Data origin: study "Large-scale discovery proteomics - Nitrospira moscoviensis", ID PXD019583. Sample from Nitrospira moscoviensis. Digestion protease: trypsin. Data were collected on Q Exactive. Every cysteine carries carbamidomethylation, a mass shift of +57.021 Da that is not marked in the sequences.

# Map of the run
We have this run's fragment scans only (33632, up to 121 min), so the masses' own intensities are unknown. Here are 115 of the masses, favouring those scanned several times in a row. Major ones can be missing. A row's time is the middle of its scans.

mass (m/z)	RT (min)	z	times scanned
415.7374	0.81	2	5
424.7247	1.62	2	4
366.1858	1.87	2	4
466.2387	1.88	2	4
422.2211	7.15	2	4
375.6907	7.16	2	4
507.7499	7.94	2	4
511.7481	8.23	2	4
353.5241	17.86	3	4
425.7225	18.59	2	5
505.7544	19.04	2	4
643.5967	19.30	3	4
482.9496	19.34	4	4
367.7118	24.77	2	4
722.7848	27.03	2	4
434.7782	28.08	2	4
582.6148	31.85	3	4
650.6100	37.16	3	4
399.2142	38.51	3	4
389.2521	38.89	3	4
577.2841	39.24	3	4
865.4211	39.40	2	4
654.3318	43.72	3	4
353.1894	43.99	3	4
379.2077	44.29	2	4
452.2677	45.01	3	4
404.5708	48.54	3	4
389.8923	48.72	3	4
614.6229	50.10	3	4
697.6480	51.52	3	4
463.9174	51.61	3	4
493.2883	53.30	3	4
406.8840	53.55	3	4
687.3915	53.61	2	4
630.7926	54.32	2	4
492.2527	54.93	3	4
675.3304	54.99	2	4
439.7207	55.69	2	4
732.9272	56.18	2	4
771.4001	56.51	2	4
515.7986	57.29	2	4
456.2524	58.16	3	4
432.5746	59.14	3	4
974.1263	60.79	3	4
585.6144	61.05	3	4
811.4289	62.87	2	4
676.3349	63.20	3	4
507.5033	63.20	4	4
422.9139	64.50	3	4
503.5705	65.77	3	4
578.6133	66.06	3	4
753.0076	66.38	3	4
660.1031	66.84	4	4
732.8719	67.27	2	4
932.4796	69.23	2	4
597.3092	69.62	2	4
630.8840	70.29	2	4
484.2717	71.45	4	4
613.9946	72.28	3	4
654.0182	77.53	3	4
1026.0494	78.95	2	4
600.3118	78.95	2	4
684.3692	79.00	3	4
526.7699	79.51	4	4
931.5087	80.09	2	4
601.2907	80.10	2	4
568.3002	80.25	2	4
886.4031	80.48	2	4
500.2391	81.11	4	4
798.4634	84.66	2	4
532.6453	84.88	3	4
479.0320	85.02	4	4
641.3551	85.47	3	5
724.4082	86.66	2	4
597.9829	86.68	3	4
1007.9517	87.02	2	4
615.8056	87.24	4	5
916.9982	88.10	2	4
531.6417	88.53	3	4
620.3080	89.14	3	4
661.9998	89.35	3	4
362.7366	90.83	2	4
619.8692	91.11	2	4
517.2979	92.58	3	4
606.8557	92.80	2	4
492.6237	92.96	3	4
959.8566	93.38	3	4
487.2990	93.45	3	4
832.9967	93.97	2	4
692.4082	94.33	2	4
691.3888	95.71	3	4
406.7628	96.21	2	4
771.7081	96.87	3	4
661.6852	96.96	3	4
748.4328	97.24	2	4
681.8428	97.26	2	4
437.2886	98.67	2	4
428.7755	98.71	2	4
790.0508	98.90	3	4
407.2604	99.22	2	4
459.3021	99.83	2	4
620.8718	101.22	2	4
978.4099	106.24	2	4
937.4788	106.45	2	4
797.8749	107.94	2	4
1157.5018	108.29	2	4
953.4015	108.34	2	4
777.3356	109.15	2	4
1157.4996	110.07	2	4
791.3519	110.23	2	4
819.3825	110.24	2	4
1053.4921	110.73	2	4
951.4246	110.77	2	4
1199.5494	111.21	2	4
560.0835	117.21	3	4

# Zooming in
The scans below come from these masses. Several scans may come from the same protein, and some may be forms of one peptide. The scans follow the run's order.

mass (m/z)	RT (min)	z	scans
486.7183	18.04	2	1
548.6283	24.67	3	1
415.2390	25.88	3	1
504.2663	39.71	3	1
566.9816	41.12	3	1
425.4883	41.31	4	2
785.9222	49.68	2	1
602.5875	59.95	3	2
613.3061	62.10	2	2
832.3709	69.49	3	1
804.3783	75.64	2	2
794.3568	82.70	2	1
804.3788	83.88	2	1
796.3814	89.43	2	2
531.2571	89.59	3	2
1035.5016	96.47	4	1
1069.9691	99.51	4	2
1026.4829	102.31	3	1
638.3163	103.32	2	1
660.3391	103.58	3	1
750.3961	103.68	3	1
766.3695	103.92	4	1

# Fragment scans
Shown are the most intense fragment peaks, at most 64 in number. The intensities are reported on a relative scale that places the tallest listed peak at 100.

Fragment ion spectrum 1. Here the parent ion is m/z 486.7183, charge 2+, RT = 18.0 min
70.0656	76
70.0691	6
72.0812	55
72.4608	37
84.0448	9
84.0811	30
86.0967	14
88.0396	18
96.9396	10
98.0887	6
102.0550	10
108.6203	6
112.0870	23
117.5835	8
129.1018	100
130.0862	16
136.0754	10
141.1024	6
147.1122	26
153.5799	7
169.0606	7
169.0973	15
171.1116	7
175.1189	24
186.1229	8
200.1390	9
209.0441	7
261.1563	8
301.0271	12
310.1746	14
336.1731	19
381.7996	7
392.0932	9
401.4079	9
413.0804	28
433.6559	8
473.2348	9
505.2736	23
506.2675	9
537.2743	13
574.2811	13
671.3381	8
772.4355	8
Assignments: 147.11: y1, 310.17: y2, 473.23: y3, 574.28: y4, 671.34: y5, 336.17: y5++, 129.10: y1-H2O, 130.09: y1-NH3, 169.06: b2-H2O, 102.06: a1, 70.07: Imm-P, 84.04: Imm-E-H2O, 84.08: Imm-K-NH3, 88.04: Imm-D, 136.08: Imm-Y
Candidates:
  EGDPTYYK - secure
Protein: Uncharacterized protein (NITMOv2_3627, A0A0K2GGQ6)

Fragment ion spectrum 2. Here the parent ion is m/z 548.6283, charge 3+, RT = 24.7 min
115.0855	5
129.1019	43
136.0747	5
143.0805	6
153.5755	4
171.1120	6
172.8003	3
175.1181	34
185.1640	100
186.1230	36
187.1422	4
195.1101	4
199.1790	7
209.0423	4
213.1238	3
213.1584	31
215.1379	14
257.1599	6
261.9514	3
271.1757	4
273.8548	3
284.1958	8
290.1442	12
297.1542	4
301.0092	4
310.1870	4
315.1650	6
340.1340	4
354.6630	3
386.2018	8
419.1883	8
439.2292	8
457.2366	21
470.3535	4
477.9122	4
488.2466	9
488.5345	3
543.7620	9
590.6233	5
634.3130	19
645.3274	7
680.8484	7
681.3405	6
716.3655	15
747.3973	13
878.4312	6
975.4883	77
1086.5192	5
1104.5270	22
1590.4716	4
Assignments: 175.12: y1, 290.14: y2, 419.19: y3, 634.31: y5, 747.40: y6, 878.43: y7, 975.49: y8, 488.25: y8++, 1104.53: y9, 645.33: y11++, 680.85: y12++, 716.37: y13++, 477.91: y13+++, 213.16: b2, 284.20: b3, 1086.52: y9-H2O, 543.76: y9-H2O++, 185.16: a2, 115.09: internal AA-CO, 143.08: internal AA, 171.11: internal VA, 186.12: internal GK, 257.16: internal AGK, 297.15: internal GKE-H2O, 315.17: internal GKE, 386.20: internal AGKE
Candidates:
  LVAAGKEPMLSKEDR - secure
Protein: Uncharacterized protein (NITMOv2_3627, A0A0K2GGQ6)

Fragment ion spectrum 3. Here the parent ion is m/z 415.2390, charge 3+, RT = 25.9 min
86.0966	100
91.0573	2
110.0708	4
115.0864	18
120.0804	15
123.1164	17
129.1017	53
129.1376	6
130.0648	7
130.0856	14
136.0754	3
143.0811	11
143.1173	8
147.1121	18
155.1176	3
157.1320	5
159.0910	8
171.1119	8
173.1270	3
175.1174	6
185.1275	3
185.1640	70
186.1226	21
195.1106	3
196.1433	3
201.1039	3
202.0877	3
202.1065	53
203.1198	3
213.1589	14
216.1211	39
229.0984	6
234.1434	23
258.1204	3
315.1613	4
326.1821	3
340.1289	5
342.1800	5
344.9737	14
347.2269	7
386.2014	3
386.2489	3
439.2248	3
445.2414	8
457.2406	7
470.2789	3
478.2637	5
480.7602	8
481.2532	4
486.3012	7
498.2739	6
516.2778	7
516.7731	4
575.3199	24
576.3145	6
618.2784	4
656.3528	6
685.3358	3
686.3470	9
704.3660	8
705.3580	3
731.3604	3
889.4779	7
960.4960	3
Compared with scan 2, this peptide measures about 400.17 Da lighter. Recurring here: scan 2's b2. Shifted by that mass: that scan's y5 to 234.14 (y2 here), y6 to 347.23 (y3 here), y7 to 478.26 (y4 here), y8 to 575.32 (y5 here), y9 to 704.37 (y6 here).
Assignments: 147.11: y1, 234.14: y2, 347.23: y3, 478.26: y4, 575.32: y5, 704.37: y6, 889.48: y8, 445.24: y8++, 480.76: y9++, 516.28: y10++, 213.16: b2, 129.10: y1-H2O, 130.09: y1-NH3, 686.35: y6-H2O, 185.16: a2, 115.09: internal AA-CO, 143.08: internal AA, 143.12: internal VA-CO, 171.11: internal VA, 186.12: internal GK, 201.10: internal PM-CO, 229.10: internal PM, 342.18: internal PML, 386.20: internal AGKE, 86.10: Imm-L/I
Candidates:
  LVAAGKEPMLSK - secure
Protein: Uncharacterized protein (NITMOv2_3627, A0A0K2GGQ6)

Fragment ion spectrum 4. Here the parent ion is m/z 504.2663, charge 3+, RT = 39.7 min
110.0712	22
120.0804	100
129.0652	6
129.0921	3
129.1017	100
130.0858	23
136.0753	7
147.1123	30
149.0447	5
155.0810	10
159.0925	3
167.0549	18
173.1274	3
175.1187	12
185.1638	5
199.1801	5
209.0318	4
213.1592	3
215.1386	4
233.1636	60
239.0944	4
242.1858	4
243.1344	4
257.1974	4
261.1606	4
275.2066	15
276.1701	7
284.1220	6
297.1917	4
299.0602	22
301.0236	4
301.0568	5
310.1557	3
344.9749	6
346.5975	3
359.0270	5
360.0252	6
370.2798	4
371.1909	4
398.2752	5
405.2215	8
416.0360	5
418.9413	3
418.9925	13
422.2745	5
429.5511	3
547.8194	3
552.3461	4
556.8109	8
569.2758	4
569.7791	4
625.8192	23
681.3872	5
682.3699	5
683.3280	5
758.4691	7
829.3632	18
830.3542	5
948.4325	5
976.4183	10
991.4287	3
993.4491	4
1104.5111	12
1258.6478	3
Assignments: 147.11: y1, 275.21: y2, 422.27: y3, 569.28: y9++, 625.82: y10++, 261.16: b2, 129.10: y1-H2O, 130.09: y1-NH3, 257.20: y2-H2O, 233.16: a2, 120.08: Imm-F, 569.78: y9++ iso1
Candidates:
  FILEDREGEFKK - probable
Protein: Uncharacterized protein (NITMOv2_3627, A0A0K2GGQ6)
Further peaks fit a co-eluting peptide: KIGVPGEAGAELLKK/3 at m/z 503.97, with 242.19: b2, 398.28: b4, 552.35: b6, 681.39: b7, 758.47: y7

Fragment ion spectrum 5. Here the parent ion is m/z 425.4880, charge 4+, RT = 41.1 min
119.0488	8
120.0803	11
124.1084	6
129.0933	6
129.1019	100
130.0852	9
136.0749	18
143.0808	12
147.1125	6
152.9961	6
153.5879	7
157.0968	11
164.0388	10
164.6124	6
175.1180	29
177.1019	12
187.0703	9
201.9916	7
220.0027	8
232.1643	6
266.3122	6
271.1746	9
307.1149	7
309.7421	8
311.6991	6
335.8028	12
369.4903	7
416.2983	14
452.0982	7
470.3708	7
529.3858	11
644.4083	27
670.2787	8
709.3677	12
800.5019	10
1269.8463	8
Assignments: 147.11: y1, 416.30: y3, 529.39: y4, 644.41: y5, 800.50: y7, 157.10: b2, 130.09: y1-NH3, 129.10: a2, 187.07: internal EG
Candidates:
  GVLKEDQEGVDILRK - probable
Protein: Uncharacterized protein (NITMOv2_3627, A0A0K2GGQ6)

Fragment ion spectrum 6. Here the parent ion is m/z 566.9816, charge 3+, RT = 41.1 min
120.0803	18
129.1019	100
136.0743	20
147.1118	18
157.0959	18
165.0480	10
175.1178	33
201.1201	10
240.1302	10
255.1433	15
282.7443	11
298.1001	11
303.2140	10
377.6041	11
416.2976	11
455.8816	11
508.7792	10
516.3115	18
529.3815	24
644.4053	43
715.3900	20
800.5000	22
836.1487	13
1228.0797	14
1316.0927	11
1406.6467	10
The same neutral mass as scan 5, at another charge and at about the same time. Recurring here: scan 5's b2, y1, y3, y4, y5 and y7.
Assignments: 147.11: y1, 303.21: y2, 416.30: y3, 529.38: y4, 644.41: y5, 800.50: y7, 715.39: y12++, 157.10: b2, 129.10: a2
Candidates:
  GVLKEDQEGVDILRK - secure
Protein: Uncharacterized protein (NITMOv2_3627, A0A0K2GGQ6)

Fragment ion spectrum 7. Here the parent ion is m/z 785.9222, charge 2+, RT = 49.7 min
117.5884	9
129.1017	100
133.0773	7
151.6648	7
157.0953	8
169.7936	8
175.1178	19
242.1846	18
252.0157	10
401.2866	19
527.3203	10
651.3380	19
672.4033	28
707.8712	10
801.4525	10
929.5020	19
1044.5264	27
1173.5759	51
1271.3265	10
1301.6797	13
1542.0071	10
Compared with scan 5, the neutral mass is about 128.09 Da lighter. The peaks in common include that scan's b2. Shifted by that mass: that scan's y4 to 401.29 (y3 here), y7 to 672.40 (y6 here).
Assignments: 175.12: y1, 401.29: y3, 672.40: y6, 801.45: y7, 929.50: y8, 1044.53: y9, 1173.58: y10, 1301.68: y11, 651.34: y11++, 707.87: y12++, 157.10: b2, 527.32: b5, 129.10: a2, 242.18: a3
Candidates:
  GVLKEDQEGVDILR - secure
Protein: Uncharacterized protein (NITMOv2_3627, A0A0K2GGQ6)

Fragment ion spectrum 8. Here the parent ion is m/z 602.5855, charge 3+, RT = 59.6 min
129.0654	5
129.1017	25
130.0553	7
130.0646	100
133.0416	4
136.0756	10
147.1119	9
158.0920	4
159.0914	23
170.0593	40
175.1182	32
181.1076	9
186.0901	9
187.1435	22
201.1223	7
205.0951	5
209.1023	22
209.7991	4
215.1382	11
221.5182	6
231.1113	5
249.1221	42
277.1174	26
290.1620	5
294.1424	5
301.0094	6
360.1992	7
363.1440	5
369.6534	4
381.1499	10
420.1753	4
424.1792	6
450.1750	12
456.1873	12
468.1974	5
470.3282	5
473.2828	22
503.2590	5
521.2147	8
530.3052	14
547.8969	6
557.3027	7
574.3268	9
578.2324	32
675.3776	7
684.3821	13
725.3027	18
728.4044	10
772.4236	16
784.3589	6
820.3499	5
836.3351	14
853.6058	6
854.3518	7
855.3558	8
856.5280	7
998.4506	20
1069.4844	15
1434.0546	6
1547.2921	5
Assignments: 175.12: y1, 450.18: y3, 521.21: y4, 578.23: y5, 725.30: y6, 854.35: y7, 381.15: b3, 836.34: b7, 158.09: y1-NH3, 363.14: b3-H2O, 456.19: internal PGWD, 133.04: Imm-C(cam), 159.09: Imm-W, 855.36: y7 iso1
Candidates:
  ENHPGWDIEFGACDR isolated at M+3 - probable
  EN[Deamidated]HPGWDIEFGACDR isolated at M+2 - outside chance
Protein: Uncharacterized protein (NITMOv2_3627, A0A0K2GGQ6)

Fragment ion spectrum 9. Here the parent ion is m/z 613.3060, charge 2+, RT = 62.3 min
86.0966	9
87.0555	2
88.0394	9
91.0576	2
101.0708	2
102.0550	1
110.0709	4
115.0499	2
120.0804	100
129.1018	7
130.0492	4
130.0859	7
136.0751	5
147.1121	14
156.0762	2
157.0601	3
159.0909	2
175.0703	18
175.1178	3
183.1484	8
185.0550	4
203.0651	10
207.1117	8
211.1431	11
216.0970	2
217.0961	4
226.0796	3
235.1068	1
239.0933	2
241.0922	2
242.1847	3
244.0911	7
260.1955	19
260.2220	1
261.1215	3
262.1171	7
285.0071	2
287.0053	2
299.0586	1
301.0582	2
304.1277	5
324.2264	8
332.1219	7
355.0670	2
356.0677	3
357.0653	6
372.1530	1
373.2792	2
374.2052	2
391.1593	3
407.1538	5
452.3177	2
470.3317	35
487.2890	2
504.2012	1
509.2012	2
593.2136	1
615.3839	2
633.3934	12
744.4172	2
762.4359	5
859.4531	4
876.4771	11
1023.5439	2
Assignments: 147.11: y1, 260.20: y2, 373.28: y3, 470.33: y4, 633.39: y5, 762.44: y6, 876.48: y7, 1023.54: y8, 203.07: b2, 593.21: b5, 129.10: y1-H2O, 130.09: y1-NH3, 242.18: y2-H2O, 452.32: y4-H2O, 859.45: y7-NH3, 185.06: b2-H2O, 332.12: b3-H2O, 88.04: a1, 175.07: a2, 183.15: internal PI-CO, 207.11: internal SF-CO, 211.14: internal PI, 216.10: internal NE-CO, 217.10: internal SF-H2O, 226.08: internal NE-H2O, 235.11: internal SF, 244.09: internal NE, 261.12: internal YP, 262.12: internal FN, 324.23: internal PIL, 374.21: internal YPI, 391.16: internal FNE, 407.15: internal NEY, 487.29: internal YPIL, 86.10: Imm-L/I, 87.06: Imm-N, 102.06: Imm-E, 120.08: Imm-F, 136.08: Imm-Y
Candidates:
  DSFNEYPILK - secure
Protein: Uncharacterized protein (NITMOv2_3627, A0A0K2GGQ6)

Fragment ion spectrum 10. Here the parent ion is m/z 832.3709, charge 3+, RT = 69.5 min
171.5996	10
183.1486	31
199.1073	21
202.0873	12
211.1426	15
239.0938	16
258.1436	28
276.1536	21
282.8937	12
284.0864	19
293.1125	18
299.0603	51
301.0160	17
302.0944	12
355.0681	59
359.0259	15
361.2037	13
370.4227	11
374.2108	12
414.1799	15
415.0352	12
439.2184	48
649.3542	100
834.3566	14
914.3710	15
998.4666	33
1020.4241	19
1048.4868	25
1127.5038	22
Assignments: 276.15: y2, 439.22: y3, 649.35: y5, 998.47: y8, 1127.50: y9, 1048.49: y16++, 302.09: b3, 258.14: y2-H2O, 284.09: b3-H2O, 914.37: b15-H2O++, 183.15: internal PI-CO, 199.11: internal PT, 211.14: internal PI, 293.11: internal EY
Candidates:
  EGDPTYYKEFHEYADPIYEK isolated at M+1 - probable
Protein: Uncharacterized protein (NITMOv2_3627, A0A0K2GGQ6)

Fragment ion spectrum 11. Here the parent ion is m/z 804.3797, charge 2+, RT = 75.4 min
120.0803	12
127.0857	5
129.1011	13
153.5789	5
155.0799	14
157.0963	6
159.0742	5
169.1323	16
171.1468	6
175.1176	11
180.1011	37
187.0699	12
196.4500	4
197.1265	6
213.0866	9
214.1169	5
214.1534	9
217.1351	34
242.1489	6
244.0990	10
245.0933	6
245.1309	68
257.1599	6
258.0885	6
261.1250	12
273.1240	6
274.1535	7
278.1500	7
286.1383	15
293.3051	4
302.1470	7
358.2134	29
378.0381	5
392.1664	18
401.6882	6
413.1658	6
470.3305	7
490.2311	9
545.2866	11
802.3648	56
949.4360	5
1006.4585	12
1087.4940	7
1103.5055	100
Assignments: 175.12: y1, 545.29: y4, 802.36: y6, 401.69: y6++, 949.44: y7, 1006.46: y8, 1103.51: y9, 245.13: b2, 358.21: b3, 217.14: a2, 127.09: internal PG-CO, 155.08: internal PG, 245.09: internal M[Oxidation]P, 258.09: internal PC, 261.13: internal LM[Oxidation], 302.15: internal PGF, 392.17: internal MLM[Oxidation], 120.08: Imm-F
Candidates:
  IMLM[Oxidation]PGFPCPLCR - secure
Protein: Uncharacterized protein (NITMOv2_3627, A0A0K2GGQ6)

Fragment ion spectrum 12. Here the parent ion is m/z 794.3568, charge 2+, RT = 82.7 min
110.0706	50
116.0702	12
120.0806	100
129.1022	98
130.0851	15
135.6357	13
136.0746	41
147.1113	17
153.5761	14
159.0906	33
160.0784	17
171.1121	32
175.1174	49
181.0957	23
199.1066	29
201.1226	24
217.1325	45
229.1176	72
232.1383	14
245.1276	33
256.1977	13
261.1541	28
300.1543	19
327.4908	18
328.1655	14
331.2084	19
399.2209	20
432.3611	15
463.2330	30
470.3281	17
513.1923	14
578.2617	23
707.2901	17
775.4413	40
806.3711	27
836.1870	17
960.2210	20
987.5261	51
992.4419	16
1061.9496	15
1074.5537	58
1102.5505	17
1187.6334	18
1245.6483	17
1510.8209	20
Assignments: 147.11: y1, 261.15: y2, 463.23: y4, 578.26: y5, 707.29: y6, 806.37: y7, 992.44: y8, 245.13: b2, 129.10: y1-H2O, 130.09: y1-NH3, 328.17: b3-H2O, 217.13: a2, 120.08: Imm-F, 136.07: Imm-Y, 159.09: Imm-W
Candidates:
  FPTYSWVEDMANK - secure
Protein: Uncharacterized protein (NITMOv2_3627, A0A0K2GGQ6)

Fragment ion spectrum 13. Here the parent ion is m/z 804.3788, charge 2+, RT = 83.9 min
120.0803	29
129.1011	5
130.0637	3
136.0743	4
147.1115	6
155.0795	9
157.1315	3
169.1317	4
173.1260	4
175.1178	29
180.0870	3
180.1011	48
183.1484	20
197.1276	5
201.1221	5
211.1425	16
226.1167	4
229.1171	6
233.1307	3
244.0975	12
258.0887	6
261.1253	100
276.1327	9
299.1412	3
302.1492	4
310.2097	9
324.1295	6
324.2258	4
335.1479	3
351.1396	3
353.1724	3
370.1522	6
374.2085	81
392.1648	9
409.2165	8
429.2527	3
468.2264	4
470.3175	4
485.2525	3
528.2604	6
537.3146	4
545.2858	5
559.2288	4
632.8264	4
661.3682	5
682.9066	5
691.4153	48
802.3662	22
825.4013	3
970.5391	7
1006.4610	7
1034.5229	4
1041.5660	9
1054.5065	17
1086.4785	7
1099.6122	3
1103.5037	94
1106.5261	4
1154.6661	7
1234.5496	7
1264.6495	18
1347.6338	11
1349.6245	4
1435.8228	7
The same precursor as scan 11, but 8 min later. A modification may sit on another residue here, which would move the fragments between the two sites. Recurring here: that scan's y1, y4, y6, y8 and y9.
Assignments: 175.12: y1, 335.15: y2, 545.29: y4, 802.37: y6, 1006.46: y8, 1103.50: y9, 1234.55: y10, 1347.63: y11, 261.13: b2, 374.21: b3, 528.26: y4-NH3, 1086.48: y9-NH3, 197.13: b2-CH4SO, 310.21: b3-CH4SO, 233.13: a2, 155.08: internal PG, 183.15: internal PL-CO, 211.14: internal PL, 258.09: internal PC, 302.15: internal PGF, 392.16: internal M[Oxidation]LM, 468.23: internal PCPL, 559.23: internal PGFPC, 120.08: Imm-F
Candidates:
  IM[Oxidation]LMPGFPCPLCR - secure
Protein: Uncharacterized protein (NITMOv2_3627, A0A0K2GGQ6)

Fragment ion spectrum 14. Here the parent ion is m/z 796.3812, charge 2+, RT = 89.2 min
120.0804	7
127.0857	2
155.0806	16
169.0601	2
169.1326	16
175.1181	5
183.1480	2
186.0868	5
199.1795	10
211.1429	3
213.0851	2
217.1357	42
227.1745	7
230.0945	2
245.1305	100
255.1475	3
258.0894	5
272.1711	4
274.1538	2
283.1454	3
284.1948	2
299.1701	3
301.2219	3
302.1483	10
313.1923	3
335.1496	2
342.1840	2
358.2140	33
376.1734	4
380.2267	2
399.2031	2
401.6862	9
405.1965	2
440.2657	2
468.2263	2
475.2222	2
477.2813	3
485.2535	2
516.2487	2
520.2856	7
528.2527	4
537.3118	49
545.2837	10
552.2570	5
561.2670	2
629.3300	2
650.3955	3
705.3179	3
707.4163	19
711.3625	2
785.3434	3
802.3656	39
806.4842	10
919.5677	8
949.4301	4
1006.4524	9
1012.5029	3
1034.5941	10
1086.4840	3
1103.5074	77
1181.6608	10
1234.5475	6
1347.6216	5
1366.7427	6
Compared with scan 13, this peptide measures about 16.00 Da lighter. Recurring here: scan 13's y1, y2, y4, y6, y8, y9, y10 and y11. Moved by the same mass: scan 13's b2 to 245.13, b3 to 358.21.
Assignments: 175.12: y1, 335.15: y2, 545.28: y4, 705.32: y5, 802.37: y6, 401.69: y6++, 949.43: y7, 475.22: y7++, 1006.45: y8, 1103.51: y9, 552.26: y9++, 1234.55: y10, 1347.62: y11, 245.13: b2, 358.21: b3, 528.25: y4-NH3, 785.34: y6-NH3, 1086.48: y9-NH3, 217.14: a2, 127.09: internal PG-CO, 155.08: internal PG, 183.15: internal PL-CO, 211.14: internal PL, 230.09: internal PC-CO, 258.09: internal PC, 302.15: internal PGF, 342.18: internal LMP, 376.17: internal MLM, 399.20: internal LMPG, 468.23: internal PCPL, 120.08: Imm-F
Candidates:
  IMLMPGFPCPLCR - secure
Protein: Uncharacterized protein (NITMOv2_3627, A0A0K2GGQ6)
Further peaks fit a co-eluting peptide: LLGQFDLVGIPPAPR/2 at m/z 796.96, with 227.17: b2, 272.17: y2, 284.19: b3, 537.31: y5, 650.40: y6, 707.42: y7, 806.48: y8, 919.57: y9, 1034.59: y10, 1181.66: y11, 1366.74: y13

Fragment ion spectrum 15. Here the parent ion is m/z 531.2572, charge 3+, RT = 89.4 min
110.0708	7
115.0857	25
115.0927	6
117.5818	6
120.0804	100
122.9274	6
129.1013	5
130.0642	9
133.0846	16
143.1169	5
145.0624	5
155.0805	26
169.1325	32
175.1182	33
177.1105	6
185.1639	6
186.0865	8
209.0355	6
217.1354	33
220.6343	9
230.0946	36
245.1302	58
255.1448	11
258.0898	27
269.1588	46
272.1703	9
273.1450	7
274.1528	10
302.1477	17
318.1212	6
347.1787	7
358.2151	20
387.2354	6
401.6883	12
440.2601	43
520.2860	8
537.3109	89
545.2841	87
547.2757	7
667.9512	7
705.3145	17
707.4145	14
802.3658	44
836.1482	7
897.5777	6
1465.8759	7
The same neutral mass as scan 14, at another charge and at about the same time. Shared peaks include scan 14's b2, b3, y1, y4, y5, y6 and y6++.
Assignments: 175.12: y1, 545.28: y4, 273.15: y4++, 705.31: y5, 802.37: y6, 401.69: y6++, 245.13: b2, 358.22: b3, 318.12: y2-NH3, 217.14: a2, 155.08: internal PG, 230.09: internal PC-CO, 258.09: internal PC, 302.15: internal PGF, 120.08: Imm-F
Candidates:
  IMLMPGFPCPLCR - secure
Protein: Uncharacterized protein (NITMOv2_3627, A0A0K2GGQ6)

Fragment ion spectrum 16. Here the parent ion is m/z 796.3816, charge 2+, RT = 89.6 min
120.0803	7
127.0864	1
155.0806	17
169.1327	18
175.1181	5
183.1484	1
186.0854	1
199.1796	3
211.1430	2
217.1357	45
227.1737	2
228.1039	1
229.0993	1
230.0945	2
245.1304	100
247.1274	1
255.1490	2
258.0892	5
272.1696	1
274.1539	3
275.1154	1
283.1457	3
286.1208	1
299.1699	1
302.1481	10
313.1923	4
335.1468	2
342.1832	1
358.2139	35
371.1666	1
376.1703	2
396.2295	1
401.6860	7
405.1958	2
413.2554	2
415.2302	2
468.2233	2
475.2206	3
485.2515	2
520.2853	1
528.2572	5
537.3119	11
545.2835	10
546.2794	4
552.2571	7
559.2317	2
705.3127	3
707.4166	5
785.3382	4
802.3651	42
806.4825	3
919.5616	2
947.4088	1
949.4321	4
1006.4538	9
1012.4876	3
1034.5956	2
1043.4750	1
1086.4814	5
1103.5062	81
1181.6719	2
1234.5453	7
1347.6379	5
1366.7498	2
Same precursor as scan 14 and at about the same time. Shared peaks include that scan's y6++, y7, y7++, y8, y9, y9++, y10 and y11.
Assignments: 175.12: y1, 335.15: y2, 545.28: y4, 705.31: y5, 802.37: y6, 401.69: y6++, 949.43: y7, 475.22: y7++, 1006.45: y8, 1103.51: y9, 552.26: y9++, 1234.55: y10, 1347.64: y11, 245.13: b2, 358.21: b3, 528.26: y4-NH3, 785.34: y6-NH3, 1086.48: y9-NH3, 217.14: a2, 127.09: internal PG-CO, 155.08: internal PG, 183.15: internal PL-CO, 211.14: internal PL, 229.10: internal MP, 230.09: internal PC-CO, 258.09: internal PC, 286.12: internal MPG, 302.15: internal PGF, 342.18: internal LMP, 376.17: internal MLM, 468.22: internal PCPL, 559.23: internal PGFPC, 120.08: Imm-F
Candidates:
  IMLMPGFPCPLCR - secure
Protein: Uncharacterized protein (NITMOv2_3627, A0A0K2GGQ6)
Further peaks fit a co-eluting peptide: LLGQFDLVGIPPAPR/2 at m/z 796.96, with 227.17: b2, 272.17: y2, 537.31: y5, 707.42: y7, 806.48: y8, 919.56: y9, 1034.60: y10

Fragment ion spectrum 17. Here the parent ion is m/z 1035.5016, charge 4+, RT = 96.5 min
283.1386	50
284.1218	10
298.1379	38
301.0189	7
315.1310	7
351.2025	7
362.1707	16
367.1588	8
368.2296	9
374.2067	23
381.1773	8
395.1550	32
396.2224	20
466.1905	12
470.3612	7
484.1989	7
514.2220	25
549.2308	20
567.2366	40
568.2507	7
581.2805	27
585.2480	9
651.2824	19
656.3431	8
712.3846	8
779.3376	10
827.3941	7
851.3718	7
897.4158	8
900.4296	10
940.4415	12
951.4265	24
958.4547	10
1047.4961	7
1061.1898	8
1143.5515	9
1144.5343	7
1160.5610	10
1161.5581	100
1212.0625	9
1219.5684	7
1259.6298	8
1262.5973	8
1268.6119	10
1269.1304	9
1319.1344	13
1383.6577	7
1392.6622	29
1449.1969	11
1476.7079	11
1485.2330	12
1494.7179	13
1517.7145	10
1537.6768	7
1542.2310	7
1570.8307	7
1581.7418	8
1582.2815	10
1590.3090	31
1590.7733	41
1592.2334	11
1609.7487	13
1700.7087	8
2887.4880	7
Assignments: none
Candidates: no reliable match
Several fragments fit a peptide of similar m/z: EGPEATPYLPNAIFTTNPFVRPDDYGIPITAQHHDDK/4 at m/z 1035.00, with 284.12: b3, 514.22: y4, 585.25: b6, 651.28: y5, 779.34: y6, 951.43: y8, 958.45: b9, 1161.56: y10

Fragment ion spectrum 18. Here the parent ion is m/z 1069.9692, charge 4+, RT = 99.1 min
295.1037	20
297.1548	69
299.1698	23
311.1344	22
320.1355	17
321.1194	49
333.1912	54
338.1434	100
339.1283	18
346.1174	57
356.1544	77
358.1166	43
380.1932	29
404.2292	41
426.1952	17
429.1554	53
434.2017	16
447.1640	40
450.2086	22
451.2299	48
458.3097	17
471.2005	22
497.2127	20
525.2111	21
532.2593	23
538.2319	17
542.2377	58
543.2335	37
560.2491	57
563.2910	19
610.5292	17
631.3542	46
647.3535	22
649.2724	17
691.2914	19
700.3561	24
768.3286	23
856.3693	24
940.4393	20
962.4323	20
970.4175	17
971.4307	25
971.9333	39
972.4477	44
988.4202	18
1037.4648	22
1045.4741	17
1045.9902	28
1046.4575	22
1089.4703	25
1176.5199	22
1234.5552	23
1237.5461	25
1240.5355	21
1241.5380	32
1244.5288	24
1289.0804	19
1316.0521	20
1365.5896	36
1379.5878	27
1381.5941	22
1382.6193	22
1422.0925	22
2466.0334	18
Assignments: none
Candidates: no reliable match

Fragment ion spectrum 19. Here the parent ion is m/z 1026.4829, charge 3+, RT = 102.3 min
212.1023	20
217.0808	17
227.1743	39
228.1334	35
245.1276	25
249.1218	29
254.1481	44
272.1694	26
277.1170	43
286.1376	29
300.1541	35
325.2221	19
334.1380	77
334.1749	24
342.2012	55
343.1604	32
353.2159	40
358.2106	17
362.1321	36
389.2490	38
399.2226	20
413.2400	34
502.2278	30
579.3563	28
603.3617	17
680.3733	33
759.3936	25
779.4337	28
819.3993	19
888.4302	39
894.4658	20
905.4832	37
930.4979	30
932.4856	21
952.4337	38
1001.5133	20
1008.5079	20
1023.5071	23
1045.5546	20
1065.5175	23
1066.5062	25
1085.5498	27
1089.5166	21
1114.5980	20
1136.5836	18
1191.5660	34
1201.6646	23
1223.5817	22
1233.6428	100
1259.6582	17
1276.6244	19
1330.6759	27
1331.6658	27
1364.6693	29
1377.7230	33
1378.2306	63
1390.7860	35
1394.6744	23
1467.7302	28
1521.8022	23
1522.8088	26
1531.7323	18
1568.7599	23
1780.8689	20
Assignments: 389.25: y3, 952.43: y8, 1065.52: y9, 1394.67: y12, 1531.73: y13, 334.17: b3, 819.40: b7, 759.39: y7-CH4SO, 1001.51: y9-CH4SO, 1114.60: y10-CH4SO, 1330.68: y12-CH4SO, 1467.73: y13-CH4SO, 502.23: b5-H2O
Candidates:
  SVFEGLWQTSYFTHSELIEM[Oxidation]ATDTLR - probable
Protein: Uncharacterized protein (NITMOv2_3627, A0A0K2GGQ6)

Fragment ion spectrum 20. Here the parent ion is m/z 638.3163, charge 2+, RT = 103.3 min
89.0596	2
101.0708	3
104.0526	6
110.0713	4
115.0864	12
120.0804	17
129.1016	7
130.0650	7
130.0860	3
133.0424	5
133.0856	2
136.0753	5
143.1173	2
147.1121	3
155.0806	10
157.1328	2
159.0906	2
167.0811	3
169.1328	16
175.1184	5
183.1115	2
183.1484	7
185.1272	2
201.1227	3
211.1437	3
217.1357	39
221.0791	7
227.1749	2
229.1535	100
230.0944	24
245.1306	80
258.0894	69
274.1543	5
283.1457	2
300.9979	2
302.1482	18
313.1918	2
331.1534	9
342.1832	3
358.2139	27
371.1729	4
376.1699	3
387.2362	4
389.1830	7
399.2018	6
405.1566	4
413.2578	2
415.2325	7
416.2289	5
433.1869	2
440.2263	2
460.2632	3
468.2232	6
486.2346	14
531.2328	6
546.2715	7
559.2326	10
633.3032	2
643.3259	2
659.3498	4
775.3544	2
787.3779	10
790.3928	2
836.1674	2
Against scan 14, the neutral mass is about 316.13 Da lighter. Shared peaks include that scan's b2 and b3. Shifted by that mass: that scan's y4 to 229.15 (y2 here), y5 to 389.18 (y3 here), y6 to 486.23 (y4 here), y7 to 633.30 (y5 here), y9 to 787.38 (y7 here).
Assignments: 229.15: y2, 389.18: y3, 486.23: y4, 633.30: y5, 787.38: y7, 245.13: b2, 358.21: b3, 643.33: b6, 790.39: b7, 211.14: y2-H2O, 371.17: y3-H2O, 468.22: y4-H2O, 217.14: a2, 155.08: internal PG, 230.09: internal PC-CO, 258.09: internal PC, 302.15: internal PGF, 342.18: internal LMP, 376.17: internal MLM, 399.20: internal LMPG, 405.16: internal FPC, 433.19: internal MPGF, 559.23: internal PGFPC, 104.05: Imm-M, 120.08: Imm-F, 133.04: Imm-C(cam)
Candidates:
  IMLMPGFPCPL - secure
Protein: Uncharacterized protein (NITMOv2_3627, A0A0K2GGQ6)

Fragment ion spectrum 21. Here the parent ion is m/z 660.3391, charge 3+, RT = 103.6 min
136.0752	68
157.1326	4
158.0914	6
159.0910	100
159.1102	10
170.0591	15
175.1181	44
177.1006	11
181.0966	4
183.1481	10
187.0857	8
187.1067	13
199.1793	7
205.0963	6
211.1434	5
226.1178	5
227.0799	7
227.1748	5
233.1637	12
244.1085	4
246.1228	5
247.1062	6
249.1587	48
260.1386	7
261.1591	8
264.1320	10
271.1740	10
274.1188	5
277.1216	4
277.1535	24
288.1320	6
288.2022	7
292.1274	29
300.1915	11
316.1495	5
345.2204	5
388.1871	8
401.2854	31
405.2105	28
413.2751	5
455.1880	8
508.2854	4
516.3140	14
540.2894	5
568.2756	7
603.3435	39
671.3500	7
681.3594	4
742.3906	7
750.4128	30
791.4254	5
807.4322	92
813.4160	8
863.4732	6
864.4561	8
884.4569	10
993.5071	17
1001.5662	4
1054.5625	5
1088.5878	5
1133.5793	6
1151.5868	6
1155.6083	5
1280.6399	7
Assignments: 175.12: y1, 288.20: y2, 401.29: y3, 516.31: y4, 603.34: y5, 750.41: y6, 807.43: y7, 993.51: y8, 1151.59: y10, 277.15: b2, 405.21: b3, 568.28: b4, 681.36: b5, 158.09: y1-NH3, 271.17: y2-NH3, 1133.58: y10-H2O, 1280.64: y11-H2O, 388.19: b3-NH3, 249.16: a2, 177.10: internal FG-CO, 199.18: internal II-CO, 205.10: internal FG, 227.17: internal II, 233.16: internal LF-CO, 244.11: internal WG, 260.14: internal TW-CO, 261.16: internal LF, 264.13: internal YQ-CO, 288.13: internal TW, 292.13: internal YQ, 316.15: internal SDI, 455.19: internal YQY, 136.08: Imm-Y, 159.09: Imm-W
Candidates:
  LYQYLFGTWGFSDIIR - secure
Protein: Uncharacterized protein (NITMOv2_3627, A0A0K2GGQ6)

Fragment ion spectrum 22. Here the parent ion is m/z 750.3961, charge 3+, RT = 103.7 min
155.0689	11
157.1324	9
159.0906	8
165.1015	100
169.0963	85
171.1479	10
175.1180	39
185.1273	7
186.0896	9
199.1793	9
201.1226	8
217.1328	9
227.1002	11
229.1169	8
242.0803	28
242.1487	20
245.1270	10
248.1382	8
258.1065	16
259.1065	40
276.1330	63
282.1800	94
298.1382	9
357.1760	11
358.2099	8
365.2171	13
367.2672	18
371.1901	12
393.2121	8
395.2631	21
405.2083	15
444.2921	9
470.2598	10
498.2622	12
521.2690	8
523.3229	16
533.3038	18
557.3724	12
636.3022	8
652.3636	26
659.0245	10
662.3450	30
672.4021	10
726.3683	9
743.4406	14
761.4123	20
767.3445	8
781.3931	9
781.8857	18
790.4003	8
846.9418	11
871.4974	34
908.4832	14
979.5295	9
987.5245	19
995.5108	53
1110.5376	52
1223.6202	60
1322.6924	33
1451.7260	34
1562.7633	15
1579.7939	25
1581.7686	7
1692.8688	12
Assignments: 175.12: y1, 405.21: y3, 533.30: y4, 662.35: y5, 761.41: y6, 908.48: y7, 995.51: y8, 498.26: y8++, 1110.54: y9, 1223.62: y10, 1322.69: y11, 1451.73: y12, 726.37: y12++, 1579.79: y13, 790.40: y13++, 1692.87: y14, 846.94: y14++, 987.52: y17++, 276.13: b2, 1562.76: y13-NH3, 781.39: y13-H2O++, 781.89: y13-NH3++, 259.11: b2-NH3, 248.14: a2, 157.13: internal AL-CO, 169.10: internal PA, 185.13: internal AL, 201.12: internal EV-CO, 229.12: internal EV, 242.15: internal LQ, 258.11: internal QE, 282.18: internal PAL, 357.18: internal QEV, 371.19: internal LQE, 395.26: internal PALL, 470.26: internal LQEV, 523.32: internal PALLQ, 652.36: internal PALLQE
Candidates:
  FQPALLQEVIDSFVEKTER - secure
Protein: Uncharacterized protein (NITMOv2_3627, A0A0K2GGQ6)

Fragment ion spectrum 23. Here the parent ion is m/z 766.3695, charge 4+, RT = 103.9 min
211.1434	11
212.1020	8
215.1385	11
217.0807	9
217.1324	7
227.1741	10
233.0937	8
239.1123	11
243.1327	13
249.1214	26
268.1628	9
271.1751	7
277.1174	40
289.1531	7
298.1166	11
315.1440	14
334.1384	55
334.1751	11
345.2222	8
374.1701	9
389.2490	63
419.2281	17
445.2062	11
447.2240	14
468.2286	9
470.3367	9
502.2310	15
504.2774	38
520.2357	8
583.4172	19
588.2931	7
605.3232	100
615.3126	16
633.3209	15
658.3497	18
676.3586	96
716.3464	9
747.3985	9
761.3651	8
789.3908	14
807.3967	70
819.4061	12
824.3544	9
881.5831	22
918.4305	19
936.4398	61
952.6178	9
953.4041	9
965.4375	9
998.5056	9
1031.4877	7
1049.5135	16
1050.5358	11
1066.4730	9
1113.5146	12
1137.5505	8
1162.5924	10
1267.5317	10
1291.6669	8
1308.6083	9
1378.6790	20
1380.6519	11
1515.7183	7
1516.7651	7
Assignments: 389.25: y3, 504.28: y4, 605.32: y5, 676.36: y6, 807.40: y7, 936.44: y8, 1049.51: y9, 1162.59: y10, 1291.67: y11, 1378.68: y12, 1515.72: y13, 334.18: b3, 520.24: b5, 633.32: b6, 819.41: b7, 271.18: y2-NH3, 588.29: y5-NH3, 658.35: y6-H2O, 789.39: y7-H2O, 918.43: y8-H2O, 1113.51: y19-NH3++, 445.21: b4-H2O, 502.23: b5-H2O, 615.31: b6-H2O, 1031.49: b9-NH3, 215.14: internal TL, 217.08: internal SE, 227.17: internal LI, 239.11: internal TH, 243.13: internal EL, 249.12: internal FT, 277.12: internal FE, 315.14: internal WQ, 334.14: internal FEG, 374.17: internal IEM, 447.22: internal FEGL
Candidates:
  SVFEGLWQTSYFTHSELIEMATDTLR isolated at M+1 - secure
Protein: Uncharacterized protein (NITMOv2_3627, A0A0K2GGQ6)

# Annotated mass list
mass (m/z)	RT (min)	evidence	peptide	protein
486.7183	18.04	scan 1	EGDPTYYK	Uncharacterized protein (A0A0K2GGQ6)
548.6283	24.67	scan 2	LVAAGKEPMLSKEDR	Uncharacterized protein (A0A0K2GGQ6)
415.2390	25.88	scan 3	LVAAGKEPMLSK	Uncharacterized protein (A0A0K2GGQ6)
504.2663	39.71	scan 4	FILEDREGEFKK	Uncharacterized protein (A0A0K2GGQ6)
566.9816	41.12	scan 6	GVLKEDQEGVDILRK	Uncharacterized protein (A0A0K2GGQ6)
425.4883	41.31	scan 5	GVLKEDQEGVDILRK	Uncharacterized protein (A0A0K2GGQ6)
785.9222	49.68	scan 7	GVLKEDQEGVDILR	Uncharacterized protein (A0A0K2GGQ6)
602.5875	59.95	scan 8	ENHPGWDIEFGACDR isolated at M+3	Uncharacterized protein (A0A0K2GGQ6)
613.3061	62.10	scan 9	DSFNEYPILK	Uncharacterized protein (A0A0K2GGQ6)
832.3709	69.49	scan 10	EGDPTYYKEFHEYADPIYEK isolated at M+1	Uncharacterized protein (A0A0K2GGQ6)
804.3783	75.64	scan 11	IMLM[Oxidation]PGFPCPLCR	Uncharacterized protein (A0A0K2GGQ6)
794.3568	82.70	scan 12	FPTYSWVEDMANK	Uncharacterized protein (A0A0K2GGQ6)
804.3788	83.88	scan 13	IM[Oxidation]LMPGFPCPLCR	Uncharacterized protein (A0A0K2GGQ6)
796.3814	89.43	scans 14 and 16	IMLMPGFPCPLCR	Uncharacterized protein (A0A0K2GGQ6)
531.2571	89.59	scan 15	IMLMPGFPCPLCR	Uncharacterized protein (A0A0K2GGQ6)
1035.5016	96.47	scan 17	unlabelled	-
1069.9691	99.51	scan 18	unlabelled	-
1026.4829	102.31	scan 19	SVFEGLWQTSYFTHSELIEM[Oxidation]ATDTLR	Uncharacterized protein (A0A0K2GGQ6)
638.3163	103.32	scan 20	IMLMPGFPCPL	Uncharacterized protein (A0A0K2GGQ6)
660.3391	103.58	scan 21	LYQYLFGTWGFSDIIR	Uncharacterized protein (A0A0K2GGQ6)
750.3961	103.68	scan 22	FQPALLQEVIDSFVEKTER	Uncharacterized protein (A0A0K2GGQ6)
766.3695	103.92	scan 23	SVFEGLWQTSYFTHSELIEMATDTLR isolated at M+1	Uncharacterized protein (A0A0K2GGQ6)

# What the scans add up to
- Scans 1, 2, 3, 4, 5, 6, 7, 8, 9, 10, 11, 12, 13, 14, 15, 16, 19, 20, 21, 22 and 23: 15 peptides of Uncharacterized protein (NITMOv2_3627, A0A0K2GGQ6). These scans cover residues 5-81, 91-105, 192-206, 224-249, 269-294 and 305-319 of its 332 residues.